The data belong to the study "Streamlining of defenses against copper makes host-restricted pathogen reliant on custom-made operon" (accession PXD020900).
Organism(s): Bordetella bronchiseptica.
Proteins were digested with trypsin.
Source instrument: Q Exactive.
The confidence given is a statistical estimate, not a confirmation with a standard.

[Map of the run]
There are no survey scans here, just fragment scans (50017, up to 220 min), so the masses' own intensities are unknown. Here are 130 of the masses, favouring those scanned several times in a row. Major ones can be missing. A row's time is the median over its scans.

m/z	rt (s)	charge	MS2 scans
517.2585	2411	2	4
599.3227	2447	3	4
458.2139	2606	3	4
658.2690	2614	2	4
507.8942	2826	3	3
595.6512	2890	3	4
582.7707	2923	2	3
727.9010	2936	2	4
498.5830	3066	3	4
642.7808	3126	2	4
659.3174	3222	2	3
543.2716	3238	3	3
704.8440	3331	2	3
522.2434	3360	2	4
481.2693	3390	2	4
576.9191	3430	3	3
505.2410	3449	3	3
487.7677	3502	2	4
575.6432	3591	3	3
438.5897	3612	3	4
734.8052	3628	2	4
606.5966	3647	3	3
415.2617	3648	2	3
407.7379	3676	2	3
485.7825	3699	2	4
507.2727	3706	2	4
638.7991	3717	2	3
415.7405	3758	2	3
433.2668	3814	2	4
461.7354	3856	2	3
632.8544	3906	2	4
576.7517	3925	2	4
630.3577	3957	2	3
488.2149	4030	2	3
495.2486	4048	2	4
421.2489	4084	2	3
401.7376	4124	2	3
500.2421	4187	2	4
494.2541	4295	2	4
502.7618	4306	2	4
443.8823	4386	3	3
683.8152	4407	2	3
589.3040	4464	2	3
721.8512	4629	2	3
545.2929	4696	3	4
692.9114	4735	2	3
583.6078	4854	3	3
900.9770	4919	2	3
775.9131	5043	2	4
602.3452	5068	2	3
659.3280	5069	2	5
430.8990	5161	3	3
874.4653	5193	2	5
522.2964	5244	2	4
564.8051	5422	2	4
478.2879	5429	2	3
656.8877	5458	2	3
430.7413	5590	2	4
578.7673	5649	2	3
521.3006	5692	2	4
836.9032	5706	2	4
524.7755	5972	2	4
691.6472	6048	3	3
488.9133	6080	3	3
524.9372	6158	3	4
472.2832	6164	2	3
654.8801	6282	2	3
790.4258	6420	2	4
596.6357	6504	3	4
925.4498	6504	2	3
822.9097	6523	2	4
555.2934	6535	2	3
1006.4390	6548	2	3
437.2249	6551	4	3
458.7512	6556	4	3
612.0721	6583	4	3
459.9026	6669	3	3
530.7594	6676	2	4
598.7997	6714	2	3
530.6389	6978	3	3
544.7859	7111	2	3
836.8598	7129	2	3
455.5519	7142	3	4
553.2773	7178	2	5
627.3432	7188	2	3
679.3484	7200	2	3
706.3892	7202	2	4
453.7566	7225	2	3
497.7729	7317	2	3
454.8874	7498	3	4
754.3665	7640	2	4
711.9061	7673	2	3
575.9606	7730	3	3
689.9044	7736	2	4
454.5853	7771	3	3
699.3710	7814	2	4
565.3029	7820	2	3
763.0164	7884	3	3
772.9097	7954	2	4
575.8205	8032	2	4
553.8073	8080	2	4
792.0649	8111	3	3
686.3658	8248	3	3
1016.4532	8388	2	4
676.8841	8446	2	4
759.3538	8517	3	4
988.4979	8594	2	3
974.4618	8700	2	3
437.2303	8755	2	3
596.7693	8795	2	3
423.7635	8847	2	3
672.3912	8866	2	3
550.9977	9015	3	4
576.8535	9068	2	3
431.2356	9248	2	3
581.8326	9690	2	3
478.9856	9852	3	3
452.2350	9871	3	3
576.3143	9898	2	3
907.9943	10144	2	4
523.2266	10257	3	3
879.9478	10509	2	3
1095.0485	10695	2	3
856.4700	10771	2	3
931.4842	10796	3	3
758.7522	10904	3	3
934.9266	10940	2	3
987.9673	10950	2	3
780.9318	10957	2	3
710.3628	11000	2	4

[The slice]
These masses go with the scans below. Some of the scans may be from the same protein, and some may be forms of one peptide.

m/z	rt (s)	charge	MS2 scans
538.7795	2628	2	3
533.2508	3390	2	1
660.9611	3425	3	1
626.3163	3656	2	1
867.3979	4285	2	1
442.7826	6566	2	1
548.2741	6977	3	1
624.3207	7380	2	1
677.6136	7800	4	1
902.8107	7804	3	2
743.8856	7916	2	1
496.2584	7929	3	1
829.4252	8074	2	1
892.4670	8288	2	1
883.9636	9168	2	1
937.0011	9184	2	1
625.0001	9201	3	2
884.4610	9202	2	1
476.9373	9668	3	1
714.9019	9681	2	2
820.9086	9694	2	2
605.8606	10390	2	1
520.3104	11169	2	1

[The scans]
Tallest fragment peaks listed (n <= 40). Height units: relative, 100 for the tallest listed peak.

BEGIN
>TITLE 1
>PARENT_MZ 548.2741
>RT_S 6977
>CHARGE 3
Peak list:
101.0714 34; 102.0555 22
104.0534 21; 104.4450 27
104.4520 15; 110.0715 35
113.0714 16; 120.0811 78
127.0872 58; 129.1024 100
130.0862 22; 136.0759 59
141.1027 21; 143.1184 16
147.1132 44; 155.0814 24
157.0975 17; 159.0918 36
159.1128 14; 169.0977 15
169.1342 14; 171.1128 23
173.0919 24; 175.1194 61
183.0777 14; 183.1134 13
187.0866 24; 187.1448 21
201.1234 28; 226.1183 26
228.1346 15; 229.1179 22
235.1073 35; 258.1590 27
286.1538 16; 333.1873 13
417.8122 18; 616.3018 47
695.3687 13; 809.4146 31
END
Candidates: no peptide assigned

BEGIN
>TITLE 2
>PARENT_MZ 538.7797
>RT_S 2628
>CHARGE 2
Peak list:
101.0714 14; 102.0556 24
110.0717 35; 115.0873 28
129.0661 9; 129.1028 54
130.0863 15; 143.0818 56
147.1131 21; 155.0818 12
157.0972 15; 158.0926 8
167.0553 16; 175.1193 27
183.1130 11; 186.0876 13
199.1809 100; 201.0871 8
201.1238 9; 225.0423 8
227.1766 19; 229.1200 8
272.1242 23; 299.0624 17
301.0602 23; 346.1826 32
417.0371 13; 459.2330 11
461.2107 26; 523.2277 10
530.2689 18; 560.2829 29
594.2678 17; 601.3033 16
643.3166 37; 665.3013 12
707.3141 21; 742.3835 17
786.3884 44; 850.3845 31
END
Candidates:
* LIGQAAGGSM[+15.9949]R | confident
Assigned peaks:
- Q immonium, 101.07
- y1-NH3, 158.09
- y1, 175.12
- internal AGG, 186.09
- a2, 199.18
- b2, 227.18
- y5-CH4SO, 459.23
- y5, 523.23
- p-NH3++, 530.27
- y6, 594.27
- y7-CH4SO, 601.30
- y7, 665.30
- y9-CH4SO, 786.39
- y9, 850.38
Apparently also in the isolation window: AAEVM[+15.9949]VDGNR [z=2] - b2 143.08, b3 272.12, y3 346.18, y4 461.21, y5 560.28, y6 707.31

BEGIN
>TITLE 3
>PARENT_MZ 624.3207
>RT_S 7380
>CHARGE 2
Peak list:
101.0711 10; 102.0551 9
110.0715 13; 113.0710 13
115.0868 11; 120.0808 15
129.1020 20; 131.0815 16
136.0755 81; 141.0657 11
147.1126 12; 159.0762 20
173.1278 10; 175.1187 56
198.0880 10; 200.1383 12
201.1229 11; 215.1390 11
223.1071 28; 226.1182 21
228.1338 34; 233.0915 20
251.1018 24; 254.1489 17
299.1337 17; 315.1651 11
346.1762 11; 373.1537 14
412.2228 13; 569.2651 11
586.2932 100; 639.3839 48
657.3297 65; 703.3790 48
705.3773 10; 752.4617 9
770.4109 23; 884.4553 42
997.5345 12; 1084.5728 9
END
Candidates:
* YSLNLAPQADR | confident
Assigned peaks:
- Q immonium, 101.07
- Y immonium, 136.08
- internal SL-CO, 173.13
- y1, 175.12
- internal LN-CO, 200.14
- internal SL, 201.12
- a2, 223.11
- internal PQ, 226.12
- internal LN, 228.13
- b2-H2O, 233.09
- b2, 251.10
- internal SLN, 315.17
- b3-H2O, 346.18
- y5-NH3, 569.27
- y5, 586.29
- y6, 657.33
- y7, 770.41
- y8, 884.46
- y9, 997.53
- y10, 1084.57

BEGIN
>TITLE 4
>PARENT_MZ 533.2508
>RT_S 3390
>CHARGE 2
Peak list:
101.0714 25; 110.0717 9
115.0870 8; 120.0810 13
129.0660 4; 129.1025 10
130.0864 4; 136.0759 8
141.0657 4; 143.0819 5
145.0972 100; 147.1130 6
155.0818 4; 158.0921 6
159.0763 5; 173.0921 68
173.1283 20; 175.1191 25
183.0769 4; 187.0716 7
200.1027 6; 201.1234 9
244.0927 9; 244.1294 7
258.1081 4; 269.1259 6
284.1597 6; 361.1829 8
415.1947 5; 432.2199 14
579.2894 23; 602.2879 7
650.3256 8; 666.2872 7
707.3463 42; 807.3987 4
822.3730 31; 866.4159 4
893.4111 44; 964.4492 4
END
Candidates:
* TAADGAFAGER | confident
Assigned peaks:
- internal GA-CO, 101.07
- internal AA-CO, 115.09
- F immonium, 120.08
- internal GA, 129.07
- internal AA, 143.08
- a2, 145.10
- b2-H2O, 155.08
- y1-NH3, 158.09
- internal AD-CO, 159.08
- b2, 173.09
- y1, 175.12
- internal AD, 187.07
- internal ADG, 244.09
- b3, 244.13
- internal AAD, 258.11
- y3, 361.18
- y4-NH3, 415.19
- y4, 432.22
- y5, 579.29
- y6, 650.33
- y7, 707.35
- y8, 822.37
- y9, 893.41
- y10, 964.45

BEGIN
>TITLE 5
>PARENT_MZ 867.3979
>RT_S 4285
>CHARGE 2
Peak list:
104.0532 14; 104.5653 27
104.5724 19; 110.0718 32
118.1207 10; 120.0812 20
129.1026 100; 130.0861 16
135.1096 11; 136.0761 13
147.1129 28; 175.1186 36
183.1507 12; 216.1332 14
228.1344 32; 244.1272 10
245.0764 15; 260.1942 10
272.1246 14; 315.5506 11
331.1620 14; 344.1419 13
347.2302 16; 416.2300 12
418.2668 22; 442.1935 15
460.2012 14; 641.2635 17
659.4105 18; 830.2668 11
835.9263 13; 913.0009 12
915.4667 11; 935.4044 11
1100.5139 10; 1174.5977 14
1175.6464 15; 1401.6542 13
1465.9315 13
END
Candidates: none found

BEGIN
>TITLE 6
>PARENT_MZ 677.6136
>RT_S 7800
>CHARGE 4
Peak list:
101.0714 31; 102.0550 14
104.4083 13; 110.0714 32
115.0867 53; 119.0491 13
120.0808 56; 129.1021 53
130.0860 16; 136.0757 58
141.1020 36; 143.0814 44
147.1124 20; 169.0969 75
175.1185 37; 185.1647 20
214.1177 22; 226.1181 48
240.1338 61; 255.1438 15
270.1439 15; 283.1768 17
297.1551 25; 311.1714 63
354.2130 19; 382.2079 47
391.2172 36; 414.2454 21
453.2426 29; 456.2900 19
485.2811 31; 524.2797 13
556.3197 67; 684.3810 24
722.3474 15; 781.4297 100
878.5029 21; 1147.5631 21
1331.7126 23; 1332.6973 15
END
Candidates:
* AAAPAAAAPAETRPEPTPALAPQAAAAPR selected as M+1 | fairly confident
Assigned peaks:
- Q immonium, 101.07
- E immonium, 102.06
- a2, 115.09
- internal AP-CO, 141.10
- b2, 143.08
- internal AP, 169.10
- y1, 175.12
- b3, 214.12
- internal PQ, 226.12
- internal AAP, 240.13
- y2-NH3, 255.14
- internal TPA, 270.14
- a4, 283.18
- internal APQ, 297.16
- b4, 311.17
- a5, 354.21
- b5, 382.21
- y8++, 391.22
- y4, 414.25
- b6, 453.24
- y5, 485.28
- b7, 524.28
- y6, 556.32
- y7, 684.38
- y8, 781.43

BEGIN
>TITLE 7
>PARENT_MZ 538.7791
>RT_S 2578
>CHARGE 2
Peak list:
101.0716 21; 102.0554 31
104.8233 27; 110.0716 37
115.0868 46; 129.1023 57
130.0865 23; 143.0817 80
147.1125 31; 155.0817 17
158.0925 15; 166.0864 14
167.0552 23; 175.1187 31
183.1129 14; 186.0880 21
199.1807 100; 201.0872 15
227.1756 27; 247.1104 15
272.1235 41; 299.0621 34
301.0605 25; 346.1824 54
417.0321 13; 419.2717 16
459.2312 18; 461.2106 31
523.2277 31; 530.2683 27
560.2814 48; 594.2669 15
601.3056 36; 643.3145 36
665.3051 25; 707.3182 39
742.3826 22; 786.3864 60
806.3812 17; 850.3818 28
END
Same precursor as scan 2. Recurring here: that scan's b2, y1, y5, y6, y7 and y9.
Candidates:
* LIGQAAGGSM[+15.9949]R | confident
Assigned peaks:
- Q immonium, 101.07
- y1-NH3, 158.09
- y1, 175.12
- internal AGG, 186.09
- a2, 199.18
- b2, 227.18
- y5-CH4SO, 459.23
- y5, 523.23
- p-NH3++, 530.27
- y6, 594.27
- y7-CH4SO, 601.31
- y7, 665.31
- y9-CH4SO, 786.39
- y9, 850.38
Apparently also in the isolation window: AAEVM[+15.9949]VDGNR [z=2] - b2 143.08, b3 272.12, y3 346.18, y4 461.21, y5 560.28, y6 707.32, y7 806.38

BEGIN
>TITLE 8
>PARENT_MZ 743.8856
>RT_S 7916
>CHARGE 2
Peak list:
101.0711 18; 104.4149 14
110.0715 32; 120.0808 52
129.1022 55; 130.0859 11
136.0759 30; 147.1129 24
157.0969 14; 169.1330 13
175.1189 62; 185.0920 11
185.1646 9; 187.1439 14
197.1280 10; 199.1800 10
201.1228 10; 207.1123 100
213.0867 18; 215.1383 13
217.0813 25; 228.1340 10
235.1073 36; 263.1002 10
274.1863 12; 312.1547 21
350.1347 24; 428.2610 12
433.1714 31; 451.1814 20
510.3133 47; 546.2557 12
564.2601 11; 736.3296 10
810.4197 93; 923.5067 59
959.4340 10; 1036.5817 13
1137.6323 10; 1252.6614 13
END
Candidates:
* SFDTLIGQDHVVR | confident
Assigned peaks:
- Q immonium, 101.07
- H immonium, 110.07
- F immonium, 120.08
- y1, 175.12
- internal TL-CO, 187.14
- internal TL-H2O, 197.13
- a2, 207.11
- internal TL, 215.14
- internal DT, 217.08
- b2, 235.11
- internal FD, 263.10
- y2, 274.19
- b3, 350.13
- b4-H2O, 433.17
- b4, 451.18
- y4, 510.31
- b5-H2O, 546.26
- b5, 564.26
- y7, 810.42
- y8, 923.51
- b9-H2O, 959.43
- y9, 1036.58
- y10, 1137.63
- y11, 1252.66

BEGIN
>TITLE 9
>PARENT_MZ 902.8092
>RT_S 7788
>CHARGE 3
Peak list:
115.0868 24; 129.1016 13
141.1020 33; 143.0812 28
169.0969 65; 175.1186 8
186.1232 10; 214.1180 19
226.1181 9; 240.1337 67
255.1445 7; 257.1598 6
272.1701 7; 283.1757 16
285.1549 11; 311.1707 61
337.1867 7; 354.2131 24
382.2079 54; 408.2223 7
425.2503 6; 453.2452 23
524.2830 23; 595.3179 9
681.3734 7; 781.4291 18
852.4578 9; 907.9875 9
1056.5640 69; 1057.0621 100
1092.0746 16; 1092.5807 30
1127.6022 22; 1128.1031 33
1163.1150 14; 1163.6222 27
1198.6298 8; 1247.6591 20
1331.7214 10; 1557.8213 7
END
Candidates:
* AAAPAAAAPAETRPEPTPALAPQAAAAPR | fairly confident
Assigned peaks:
- a2, 115.09
- internal AP-CO, 141.10
- b2, 143.08
- internal AP, 169.10
- y1, 175.12
- a3, 186.12
- b3, 214.12
- internal PQ, 226.12
- internal AAP, 240.13
- y2-NH3, 255.14
- y2, 272.17
- a4, 283.18
- internal AAAA, 285.15
- b4, 311.17
- a5, 354.21
- b5, 382.21
- a6, 425.25
- b6, 453.25
- b7, 524.28
- b8, 595.32
- y8, 781.43
- y9, 852.46
- y18++, 907.99
- y21++, 1056.56
- y21++ isotope, 1057.06
- y22++, 1092.07
- y22++ isotope, 1092.58
- y23++, 1127.60
- y23++ isotope, 1128.10
- y24++, 1163.12
- y24++ isotope, 1163.62
- y25++, 1198.63
- y14, 1331.72
- y16, 1557.82

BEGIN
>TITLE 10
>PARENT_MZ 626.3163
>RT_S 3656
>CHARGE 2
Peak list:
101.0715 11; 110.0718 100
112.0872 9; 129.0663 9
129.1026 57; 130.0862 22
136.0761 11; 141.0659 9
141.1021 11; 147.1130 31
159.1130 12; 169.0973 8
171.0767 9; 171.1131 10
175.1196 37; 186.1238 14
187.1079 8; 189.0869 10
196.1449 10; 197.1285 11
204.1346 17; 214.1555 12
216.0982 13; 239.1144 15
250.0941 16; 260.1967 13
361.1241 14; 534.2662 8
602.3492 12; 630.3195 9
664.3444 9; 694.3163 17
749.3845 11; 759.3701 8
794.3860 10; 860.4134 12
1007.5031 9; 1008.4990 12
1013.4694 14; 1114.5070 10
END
Candidates:
* VSTSQM[+15.9949]GDAVLK | fairly confident
Assigned peaks:
- Q immonium, 101.07
- y1-H2O, 129.10
- y1-NH3, 130.09
- y1, 147.11
- a2, 159.11
- b2-H2O, 169.10
- b2, 187.11
- y2, 260.20
- y6, 602.35
- y7, 749.38
- y8-NH3, 860.41

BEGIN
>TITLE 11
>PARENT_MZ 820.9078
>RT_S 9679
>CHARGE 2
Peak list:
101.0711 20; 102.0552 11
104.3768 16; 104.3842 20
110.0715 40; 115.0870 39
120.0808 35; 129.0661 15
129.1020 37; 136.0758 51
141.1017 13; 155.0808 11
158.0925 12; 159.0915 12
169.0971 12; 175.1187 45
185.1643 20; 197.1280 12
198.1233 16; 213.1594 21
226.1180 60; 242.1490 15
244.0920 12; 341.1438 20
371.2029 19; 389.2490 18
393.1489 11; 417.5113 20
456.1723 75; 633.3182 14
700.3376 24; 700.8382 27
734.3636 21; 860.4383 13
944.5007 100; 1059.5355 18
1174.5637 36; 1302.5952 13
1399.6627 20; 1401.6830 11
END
Candidates:
* GALPQDDPLTEDITR | confident
Assigned peaks:
- a2, 101.07
- E immonium, 102.06
- b2, 129.07
- y1-NH3, 158.09
- y1, 175.12
- b3, 242.15
- internal PQD, 341.14
- y3, 389.25
- internal PQDD, 456.17
- y5, 633.32
- y12++, 700.34
- y12++ isotope, 700.84
- y6, 734.36
- y8, 944.50
- y9, 1059.54
- y10, 1174.56
- y11, 1302.60
- y12, 1399.66

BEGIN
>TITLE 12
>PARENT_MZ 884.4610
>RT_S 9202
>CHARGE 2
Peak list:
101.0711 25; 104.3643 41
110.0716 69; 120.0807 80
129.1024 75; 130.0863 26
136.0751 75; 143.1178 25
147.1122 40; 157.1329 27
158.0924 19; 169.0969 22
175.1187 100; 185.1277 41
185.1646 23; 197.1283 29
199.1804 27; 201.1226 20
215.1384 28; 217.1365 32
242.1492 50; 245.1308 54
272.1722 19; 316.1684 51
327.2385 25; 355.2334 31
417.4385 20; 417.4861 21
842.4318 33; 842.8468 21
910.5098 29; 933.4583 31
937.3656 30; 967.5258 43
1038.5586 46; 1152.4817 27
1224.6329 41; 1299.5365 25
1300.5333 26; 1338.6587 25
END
Candidates:
* MLALNGEAGPATAVQAPR selected as M+1 | leaning
* MLALN[+0.9840]GEAGPATAVQAPR | doubtful
A deamidated peptide is hard to tell from a heavier isotope of the unmodified one.
Assigned peaks (top candidate):
- Q immonium, 101.07
- y1-NH3, 158.09
- y1, 175.12
- a2, 217.14
- b2, 245.13
- y2, 272.17
- b3, 316.17
- y9, 910.51
- y10, 967.53
- y11, 1038.56
- y13, 1224.63
- y14, 1338.66

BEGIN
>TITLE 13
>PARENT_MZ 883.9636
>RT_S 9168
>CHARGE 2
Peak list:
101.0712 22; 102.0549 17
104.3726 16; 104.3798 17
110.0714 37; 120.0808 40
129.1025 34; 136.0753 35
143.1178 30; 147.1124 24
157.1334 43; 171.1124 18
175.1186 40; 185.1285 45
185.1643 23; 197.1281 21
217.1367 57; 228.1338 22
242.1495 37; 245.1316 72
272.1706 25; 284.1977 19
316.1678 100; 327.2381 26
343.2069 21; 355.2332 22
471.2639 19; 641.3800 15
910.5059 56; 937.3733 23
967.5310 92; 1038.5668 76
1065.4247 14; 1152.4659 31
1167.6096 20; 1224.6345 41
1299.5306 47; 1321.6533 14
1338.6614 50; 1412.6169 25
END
Candidates:
* MLALNGEAGPATAVQAPR | confident
Assigned peaks:
- Q immonium, 101.07
- E immonium, 102.05
- internal AV-CO, 143.12
- internal LA-CO, 157.13
- internal AV, 171.11
- y1, 175.12
- internal LA, 185.13
- a2, 217.14
- internal LN, 228.13
- b2, 245.13
- y2, 272.17
- b3, 316.17
- y3, 343.21
- y4, 471.26
- y9, 910.51
- y10, 967.53
- y11, 1038.57
- y12, 1167.61
- y13, 1224.63
- y14-NH3, 1321.65
- y14, 1338.66

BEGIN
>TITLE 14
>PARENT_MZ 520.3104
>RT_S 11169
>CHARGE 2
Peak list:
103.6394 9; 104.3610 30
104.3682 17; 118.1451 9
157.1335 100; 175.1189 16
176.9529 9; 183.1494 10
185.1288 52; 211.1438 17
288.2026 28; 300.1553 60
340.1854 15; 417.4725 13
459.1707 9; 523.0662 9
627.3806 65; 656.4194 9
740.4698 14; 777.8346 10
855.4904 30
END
Candidates:
* ALDLPLELR | confident
Assigned peaks:
- a2, 157.13
- y1, 175.12
- internal LP-CO, 183.15
- b2, 185.13
- internal LP, 211.14
- y2, 288.20
- b3, 300.16
- internal PLE, 340.19
- y5, 627.38
- y6, 740.47
- y7, 855.49

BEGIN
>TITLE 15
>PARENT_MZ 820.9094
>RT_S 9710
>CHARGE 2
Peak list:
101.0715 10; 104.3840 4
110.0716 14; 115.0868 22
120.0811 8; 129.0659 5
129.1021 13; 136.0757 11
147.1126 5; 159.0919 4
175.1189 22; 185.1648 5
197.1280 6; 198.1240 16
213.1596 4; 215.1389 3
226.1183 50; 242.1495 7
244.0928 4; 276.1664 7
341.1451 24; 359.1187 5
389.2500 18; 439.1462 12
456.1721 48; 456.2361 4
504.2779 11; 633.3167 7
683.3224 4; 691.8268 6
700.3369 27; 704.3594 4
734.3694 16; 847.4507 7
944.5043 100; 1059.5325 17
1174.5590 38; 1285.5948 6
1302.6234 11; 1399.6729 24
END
The same precursor as scan 11. Shared peaks include scan 11's y5, y6, y8, y9, y10, y11, y12 and y12++.
Candidates:
* GALPQDDPLTEDITR | confident
Assigned peaks:
- a2, 101.07
- b2, 129.07
- y1, 175.12
- internal LT-H2O, 197.13
- internal PQ-CO, 198.12
- internal LT, 215.14
- internal PQ, 226.12
- b3, 242.15
- internal QD, 244.09
- y2, 276.17
- internal PQD, 341.15
- internal QDD, 359.12
- y3, 389.25
- internal PQDD, 456.17
- y4, 504.28
- y5, 633.32
- y12-NH3++, 691.83
- y12++, 700.34
- y6, 734.37
- y7, 847.45
- y8, 944.50
- y9, 1059.53
- y10, 1174.56
- y11-NH3, 1285.59
- y11, 1302.62
- y12, 1399.67

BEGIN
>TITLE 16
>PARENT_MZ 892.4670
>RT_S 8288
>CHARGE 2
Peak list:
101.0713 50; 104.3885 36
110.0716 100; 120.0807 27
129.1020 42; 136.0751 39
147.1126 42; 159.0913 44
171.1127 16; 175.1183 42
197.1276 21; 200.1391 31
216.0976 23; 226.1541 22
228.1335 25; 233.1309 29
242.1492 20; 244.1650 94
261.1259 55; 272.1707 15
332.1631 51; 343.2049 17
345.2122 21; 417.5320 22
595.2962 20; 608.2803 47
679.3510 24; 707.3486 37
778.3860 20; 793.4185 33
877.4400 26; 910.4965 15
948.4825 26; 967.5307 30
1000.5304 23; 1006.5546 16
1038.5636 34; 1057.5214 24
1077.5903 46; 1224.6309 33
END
Candidates:
* M[+15.9949]LALNGEAGPATAVQAPR selected as M+1 | fairly confident
Assigned peaks:
- Q immonium, 101.07
- y1, 175.12
- b2-CH4SO, 197.13
- a2, 233.13
- b2, 261.13
- y2, 272.17
- b3, 332.16
- y3, 343.20
- y9, 910.50
- y10, 967.53
- y11, 1038.56
- y13, 1224.63

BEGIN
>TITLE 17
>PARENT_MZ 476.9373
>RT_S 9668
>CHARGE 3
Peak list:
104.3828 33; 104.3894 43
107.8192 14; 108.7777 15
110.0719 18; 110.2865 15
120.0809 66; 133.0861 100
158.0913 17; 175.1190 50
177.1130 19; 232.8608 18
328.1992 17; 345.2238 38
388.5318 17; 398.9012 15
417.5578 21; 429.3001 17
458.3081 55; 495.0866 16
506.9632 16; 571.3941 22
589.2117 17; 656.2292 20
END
Candidates:
* EFRPEQAILGLR | fairly confident
Assigned peaks:
- F immonium, 120.08
- y1-NH3, 158.09
- y1, 175.12
- y3-NH3, 328.20
- y3, 345.22
- y4, 458.31
- y5, 571.39

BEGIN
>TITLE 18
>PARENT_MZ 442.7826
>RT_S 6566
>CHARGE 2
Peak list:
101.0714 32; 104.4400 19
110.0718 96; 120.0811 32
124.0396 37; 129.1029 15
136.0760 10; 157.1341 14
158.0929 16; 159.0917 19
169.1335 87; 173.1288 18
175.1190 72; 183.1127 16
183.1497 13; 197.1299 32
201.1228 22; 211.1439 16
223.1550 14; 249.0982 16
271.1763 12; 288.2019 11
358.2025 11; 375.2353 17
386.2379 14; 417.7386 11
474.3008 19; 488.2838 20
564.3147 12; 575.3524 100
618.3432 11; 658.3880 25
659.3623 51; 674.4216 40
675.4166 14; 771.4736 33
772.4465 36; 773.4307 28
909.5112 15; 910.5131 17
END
Candidates:
* IPVTVLSR | fairly confident
* IPVTVSLR | doubtful
Two adjacent residues could be the other way round.
Assigned peaks (top candidate):
- y1-NH3, 158.09
- y1, 175.12
- a2, 183.15
- b2, 211.14
- y3, 375.24
- y7++, 386.24
- y4, 474.30
- y5, 575.35
- y6, 674.42
- y7, 771.47

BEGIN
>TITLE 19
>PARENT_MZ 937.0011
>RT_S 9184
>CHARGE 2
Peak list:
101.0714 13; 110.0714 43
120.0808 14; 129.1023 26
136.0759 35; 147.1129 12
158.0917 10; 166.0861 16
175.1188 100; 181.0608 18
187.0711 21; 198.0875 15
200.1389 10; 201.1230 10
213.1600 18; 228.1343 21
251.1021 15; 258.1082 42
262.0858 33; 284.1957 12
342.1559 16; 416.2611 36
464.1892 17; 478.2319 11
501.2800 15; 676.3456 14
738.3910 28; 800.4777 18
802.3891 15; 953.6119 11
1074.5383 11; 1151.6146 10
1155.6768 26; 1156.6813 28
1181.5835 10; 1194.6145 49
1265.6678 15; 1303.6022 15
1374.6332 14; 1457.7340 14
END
Candidates:
* YSLNLAPQADRVEAAVR | fairly confident
Assigned peaks:
- Q immonium, 101.07
- Y immonium, 136.08
- y1-NH3, 158.09
- y1, 175.12
- b2, 251.10
- y4, 416.26
- b4, 478.23
- y7, 800.48
- y11-NH3, 1194.61
- y12-NH3, 1265.67
- b13, 1457.73
Apparently also in the isolation window: DAALEAGGDGNNILVC[+57.0215]ER [z=2] - b2 187.07, b3 258.11, y3 464.19, y5 676.35, y9 1074.54, y12 1303.60, y13 1374.63

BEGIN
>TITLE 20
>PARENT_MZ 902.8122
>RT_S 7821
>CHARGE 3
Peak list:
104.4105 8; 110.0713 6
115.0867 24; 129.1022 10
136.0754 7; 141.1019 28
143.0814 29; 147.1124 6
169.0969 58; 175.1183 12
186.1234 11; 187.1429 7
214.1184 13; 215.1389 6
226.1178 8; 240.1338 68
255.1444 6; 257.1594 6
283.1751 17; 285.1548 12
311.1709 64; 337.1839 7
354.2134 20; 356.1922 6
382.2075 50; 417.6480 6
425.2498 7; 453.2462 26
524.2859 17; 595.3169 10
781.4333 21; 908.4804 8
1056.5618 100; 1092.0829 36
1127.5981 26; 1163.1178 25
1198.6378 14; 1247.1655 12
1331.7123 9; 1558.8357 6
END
The same precursor as scan 9. Recurring here: that scan's b8, y1, y8, y21++, y22++, y23++, y24++ and y25++.
Candidates:
* AAAPAAAAPAETRPEPTPALAPQAAAAPR | fairly confident
Assigned peaks:
- a2, 115.09
- internal AP-CO, 141.10
- b2, 143.08
- internal AP, 169.10
- y1, 175.12
- a3, 186.12
- b3, 214.12
- internal PQ, 226.12
- internal AAP, 240.13
- y2-NH3, 255.14
- a4, 283.18
- internal AAAA, 285.15
- b4, 311.17
- a5, 354.21
- b5, 382.21
- a6, 425.25
- b6, 453.25
- b7, 524.29
- b8, 595.32
- y8, 781.43
- y21++, 1056.56
- y22++, 1092.08
- y23++, 1127.60
- y24++, 1163.12
- y25++, 1198.64
- y26++, 1247.17

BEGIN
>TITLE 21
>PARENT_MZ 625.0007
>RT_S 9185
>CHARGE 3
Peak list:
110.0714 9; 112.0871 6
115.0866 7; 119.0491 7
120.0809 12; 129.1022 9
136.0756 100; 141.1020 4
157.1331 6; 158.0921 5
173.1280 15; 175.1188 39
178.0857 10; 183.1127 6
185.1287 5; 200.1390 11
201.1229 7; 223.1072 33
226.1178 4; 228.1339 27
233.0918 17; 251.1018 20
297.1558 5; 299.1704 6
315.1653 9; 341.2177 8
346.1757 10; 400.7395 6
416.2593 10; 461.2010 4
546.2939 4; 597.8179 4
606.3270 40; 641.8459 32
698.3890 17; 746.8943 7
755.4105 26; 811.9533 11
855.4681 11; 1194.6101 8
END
Same neutral mass as scan 19, at another charge and at about the same time. Recurring here: scan 19's b2, y1 and y4.
Candidates:
* YSLNLAPQADRVEAAVR | confident
Assigned peaks:
- R-NH3 immonium, 112.09
- Y immonium, 136.08
- internal LA-CO, 157.13
- y1-NH3, 158.09
- internal SL-CO, 173.13
- y1, 175.12
- internal SL-H2O, 183.11
- internal LA, 185.13
- internal LN-CO, 200.14
- internal SL, 201.12
- a2, 223.11
- internal PQ, 226.12
- internal LN, 228.13
- b2-H2O, 233.09
- b2, 251.10
- internal APQ, 297.16
- internal NLA, 299.17
- internal SLN, 315.17
- internal LNL, 341.22
- b3-H2O, 346.18
- y7++, 400.74
- y4, 416.26
- b4-NH3, 461.20
- y11-NH3++, 597.82
- y11++, 606.33
- y12++, 641.85
- y13++, 698.39
- y14-NH3++, 746.89
- y14++, 755.41
- y15++, 811.95
- y16++, 855.47
- y11-NH3, 1194.61

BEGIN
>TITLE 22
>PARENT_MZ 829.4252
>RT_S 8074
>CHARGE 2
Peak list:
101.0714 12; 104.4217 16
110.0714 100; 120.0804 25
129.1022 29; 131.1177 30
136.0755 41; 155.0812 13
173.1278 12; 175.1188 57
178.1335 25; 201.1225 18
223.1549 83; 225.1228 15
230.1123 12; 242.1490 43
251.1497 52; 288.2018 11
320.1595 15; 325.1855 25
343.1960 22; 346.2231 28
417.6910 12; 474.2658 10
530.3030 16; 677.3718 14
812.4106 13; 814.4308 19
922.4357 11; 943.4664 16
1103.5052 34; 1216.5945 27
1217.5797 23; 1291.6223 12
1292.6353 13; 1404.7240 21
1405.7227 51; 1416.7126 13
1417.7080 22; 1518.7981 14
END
Candidates:
* LQTVLC[+57.0215]EHFGQGLR | confident
Assigned peaks:
- Q immonium, 101.07
- H immonium, 110.07
- F immonium, 120.08
- internal TV-CO, 173.13
- y1, 175.12
- internal TV, 201.12
- b2-NH3, 225.12
- internal QT, 230.11
- b2, 242.15
- y2, 288.20
- b3-H2O, 325.19
- b3, 343.20
- y5, 530.30
- y6, 677.37
- y7, 814.43
- y8, 943.47
- y9, 1103.51
- y10, 1216.59
- y12, 1416.71
- y12 isotope, 1417.71

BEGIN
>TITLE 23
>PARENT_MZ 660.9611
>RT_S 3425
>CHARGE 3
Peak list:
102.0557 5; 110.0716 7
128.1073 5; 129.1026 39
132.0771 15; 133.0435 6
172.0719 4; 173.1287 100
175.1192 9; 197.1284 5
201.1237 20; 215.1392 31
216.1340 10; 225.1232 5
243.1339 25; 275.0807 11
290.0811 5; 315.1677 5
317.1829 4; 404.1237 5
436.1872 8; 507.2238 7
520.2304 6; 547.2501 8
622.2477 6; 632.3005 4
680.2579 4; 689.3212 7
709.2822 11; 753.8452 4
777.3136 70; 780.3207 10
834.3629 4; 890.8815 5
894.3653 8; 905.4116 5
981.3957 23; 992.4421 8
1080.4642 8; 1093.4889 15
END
Candidates:
* SLNC[+57.0215]ENGITSKPC[+57.0215]GQC[+57.0215]R | confident
Assigned peaks:
- E immonium, 102.06
- C(cam) immonium, 133.04
- internal NG, 172.07
- a2, 173.13
- y1, 175.12
- internal IT-H2O, 197.13
- b2, 201.12
- internal IT, 215.14
- internal SK, 216.13
- internal NC[+57.0215], 275.08
- internal C[+57.0215]E, 290.08
- b3, 315.17
- internal TSK, 317.18
- internal NC[+57.0215]E, 404.12
- y4, 520.23
- y9++, 547.25
- y11++, 632.30
- y5, 680.26
- y12++, 689.32
- y13++, 753.85
- y6, 777.31
- y15++, 890.88
- y7, 905.41
- y8, 992.44
- y9, 1093.49

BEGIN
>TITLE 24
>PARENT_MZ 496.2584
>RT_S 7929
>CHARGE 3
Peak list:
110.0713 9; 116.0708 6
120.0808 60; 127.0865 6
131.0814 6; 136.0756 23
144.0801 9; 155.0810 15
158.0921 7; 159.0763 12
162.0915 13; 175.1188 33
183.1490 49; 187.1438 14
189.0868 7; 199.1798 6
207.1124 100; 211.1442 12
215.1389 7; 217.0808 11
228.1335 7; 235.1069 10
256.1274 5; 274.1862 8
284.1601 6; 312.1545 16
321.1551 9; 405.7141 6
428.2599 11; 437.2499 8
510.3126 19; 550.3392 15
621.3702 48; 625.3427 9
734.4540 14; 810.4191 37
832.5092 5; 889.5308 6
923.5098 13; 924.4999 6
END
Same neutral mass as scan 8, at another charge and at about the same time. The peaks in common include that scan's b2, y1, y2, y4, y7 and y8.
Candidates:
* SFDTLIGQDHVVR | confident
Assigned peaks:
- H immonium, 110.07
- F immonium, 120.08
- y1-NH3, 158.09
- y1, 175.12
- internal TL-CO, 187.14
- internal DT-CO, 189.09
- a2, 207.11
- internal TL, 215.14
- internal DT, 217.08
- b2, 235.11
- y2, 274.19
- y7++, 405.71
- y4, 510.31
- y5, 625.34
- y7, 810.42
- y8, 923.51

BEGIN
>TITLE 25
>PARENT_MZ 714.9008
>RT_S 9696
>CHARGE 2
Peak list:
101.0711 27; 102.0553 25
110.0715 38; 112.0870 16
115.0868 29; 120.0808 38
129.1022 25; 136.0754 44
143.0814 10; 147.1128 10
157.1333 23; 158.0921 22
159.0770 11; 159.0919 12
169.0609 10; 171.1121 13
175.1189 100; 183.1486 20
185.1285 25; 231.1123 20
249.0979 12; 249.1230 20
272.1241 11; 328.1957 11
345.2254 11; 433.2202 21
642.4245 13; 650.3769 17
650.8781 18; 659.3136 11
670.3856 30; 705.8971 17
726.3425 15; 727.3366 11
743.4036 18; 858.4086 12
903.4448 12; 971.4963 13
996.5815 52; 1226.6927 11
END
Candidates:
* EFRPEQAILGLR | confident
Assigned peaks:
- Q immonium, 101.07
- a1, 102.06
- R-NH3 immonium, 112.09
- F immonium, 120.08
- internal AI-CO, 157.13
- y1-NH3, 158.09
- internal LG, 171.11
- y1, 175.12
- internal AI, 185.13
- a2, 249.12
- y3-NH3, 328.20
- y3, 345.23
- b3, 433.22
- y6, 642.42
- y11++, 650.38
- y11++ isotope, 650.88
- b5, 659.31
- p-H2O++, 705.90
- b7, 858.41
- b8, 971.50
- y9, 996.58

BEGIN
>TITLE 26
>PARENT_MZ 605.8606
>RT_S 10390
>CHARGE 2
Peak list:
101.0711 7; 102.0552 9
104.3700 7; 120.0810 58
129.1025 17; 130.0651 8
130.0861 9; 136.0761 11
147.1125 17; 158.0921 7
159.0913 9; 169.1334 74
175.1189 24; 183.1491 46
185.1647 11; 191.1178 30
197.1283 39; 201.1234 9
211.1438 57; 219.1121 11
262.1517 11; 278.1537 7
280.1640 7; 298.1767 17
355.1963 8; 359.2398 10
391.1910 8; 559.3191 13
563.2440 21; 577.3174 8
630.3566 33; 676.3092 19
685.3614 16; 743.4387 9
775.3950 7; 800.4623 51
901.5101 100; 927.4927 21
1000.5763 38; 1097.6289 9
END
Candidates:
* LPVTGLAAELAR | confident
Assigned peaks:
- E immonium, 102.06
- y1-NH3, 158.09
- internal PV-CO, 169.13
- y1, 175.12
- a2, 183.15
- internal PV, 197.13
- internal VT, 201.12
- b2, 211.14
- internal PVT-H2O, 280.16
- internal PVT, 298.18
- internal PVTG, 355.20
- y3, 359.24
- y5, 559.32
- y6, 630.36
- y7, 743.44
- y8, 800.46
- y9, 901.51
- y10, 1000.58
- y11, 1097.63

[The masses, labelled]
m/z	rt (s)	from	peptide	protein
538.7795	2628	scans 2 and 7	LIGQAAGGSM[+15.9949]R	dnaX
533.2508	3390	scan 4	TAADGAFAGER	leuB2
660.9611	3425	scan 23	SLNC[+57.0215]ENGITSKPC[+57.0215]GQC[+57.0215]R	dnaX
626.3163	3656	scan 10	VSTSQM[+15.9949]GDAVLK	leuB2
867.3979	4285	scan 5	not assigned	-
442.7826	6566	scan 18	IPVTVLSR	dnaX
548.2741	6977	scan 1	not assigned	-
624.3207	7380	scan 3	YSLNLAPQADR	leuB2
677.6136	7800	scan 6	AAAPAAAAPAETRPEPTPALAPQAAAAPR selected as M+1	dnaX
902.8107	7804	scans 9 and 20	AAAPAAAAPAETRPEPTPALAPQAAAAPR	dnaX
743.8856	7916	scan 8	SFDTLIGQDHVVR	dnaX
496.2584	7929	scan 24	SFDTLIGQDHVVR	dnaX
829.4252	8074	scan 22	LQTVLC[+57.0215]EHFGQGLR	dnaX
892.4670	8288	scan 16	M[+15.9949]LALNGEAGPATAVQAPR selected as M+1	dnaX
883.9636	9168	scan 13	MLALNGEAGPATAVQAPR	dnaX
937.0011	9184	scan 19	YSLNLAPQADRVEAAVR	leuB2
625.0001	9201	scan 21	YSLNLAPQADRVEAAVR	leuB2
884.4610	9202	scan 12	MLALNGEAGPATAVQAPR selected as M+1 (uncertain)	dnaX
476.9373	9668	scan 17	EFRPEQAILGLR	leuB2
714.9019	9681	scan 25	EFRPEQAILGLR	leuB2
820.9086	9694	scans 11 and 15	GALPQDDPLTEDITR	dnaX
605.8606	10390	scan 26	LPVTGLAAELAR	dnaX
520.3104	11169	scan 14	ALDLPLELR	leuB2

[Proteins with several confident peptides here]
- Scans 2, 6, 7, 8, 9, 11, 12, 13, 15, 16, 18, 20, 22, 23, 24 and 26: 9 peptides of DNA polymerase III subunit gamma/tau (dnaX, A0A0H3LSX8). These scans cover residues 59-71, 106-122, 207-214, 250-260, 345-359, 400-417, 424-452, 626-637 and 667-680 of its 743 residues.
- Scans 3, 4, 10, 14, 17, 19, 21 and 25: 6 peptides of 3-isopropylmalate dehydrogenase 2 (leuB2, Q7WKH4). These scans cover residues 27-35, 81-92, 146-156, 308-324 and 344-355 of its 358 residues.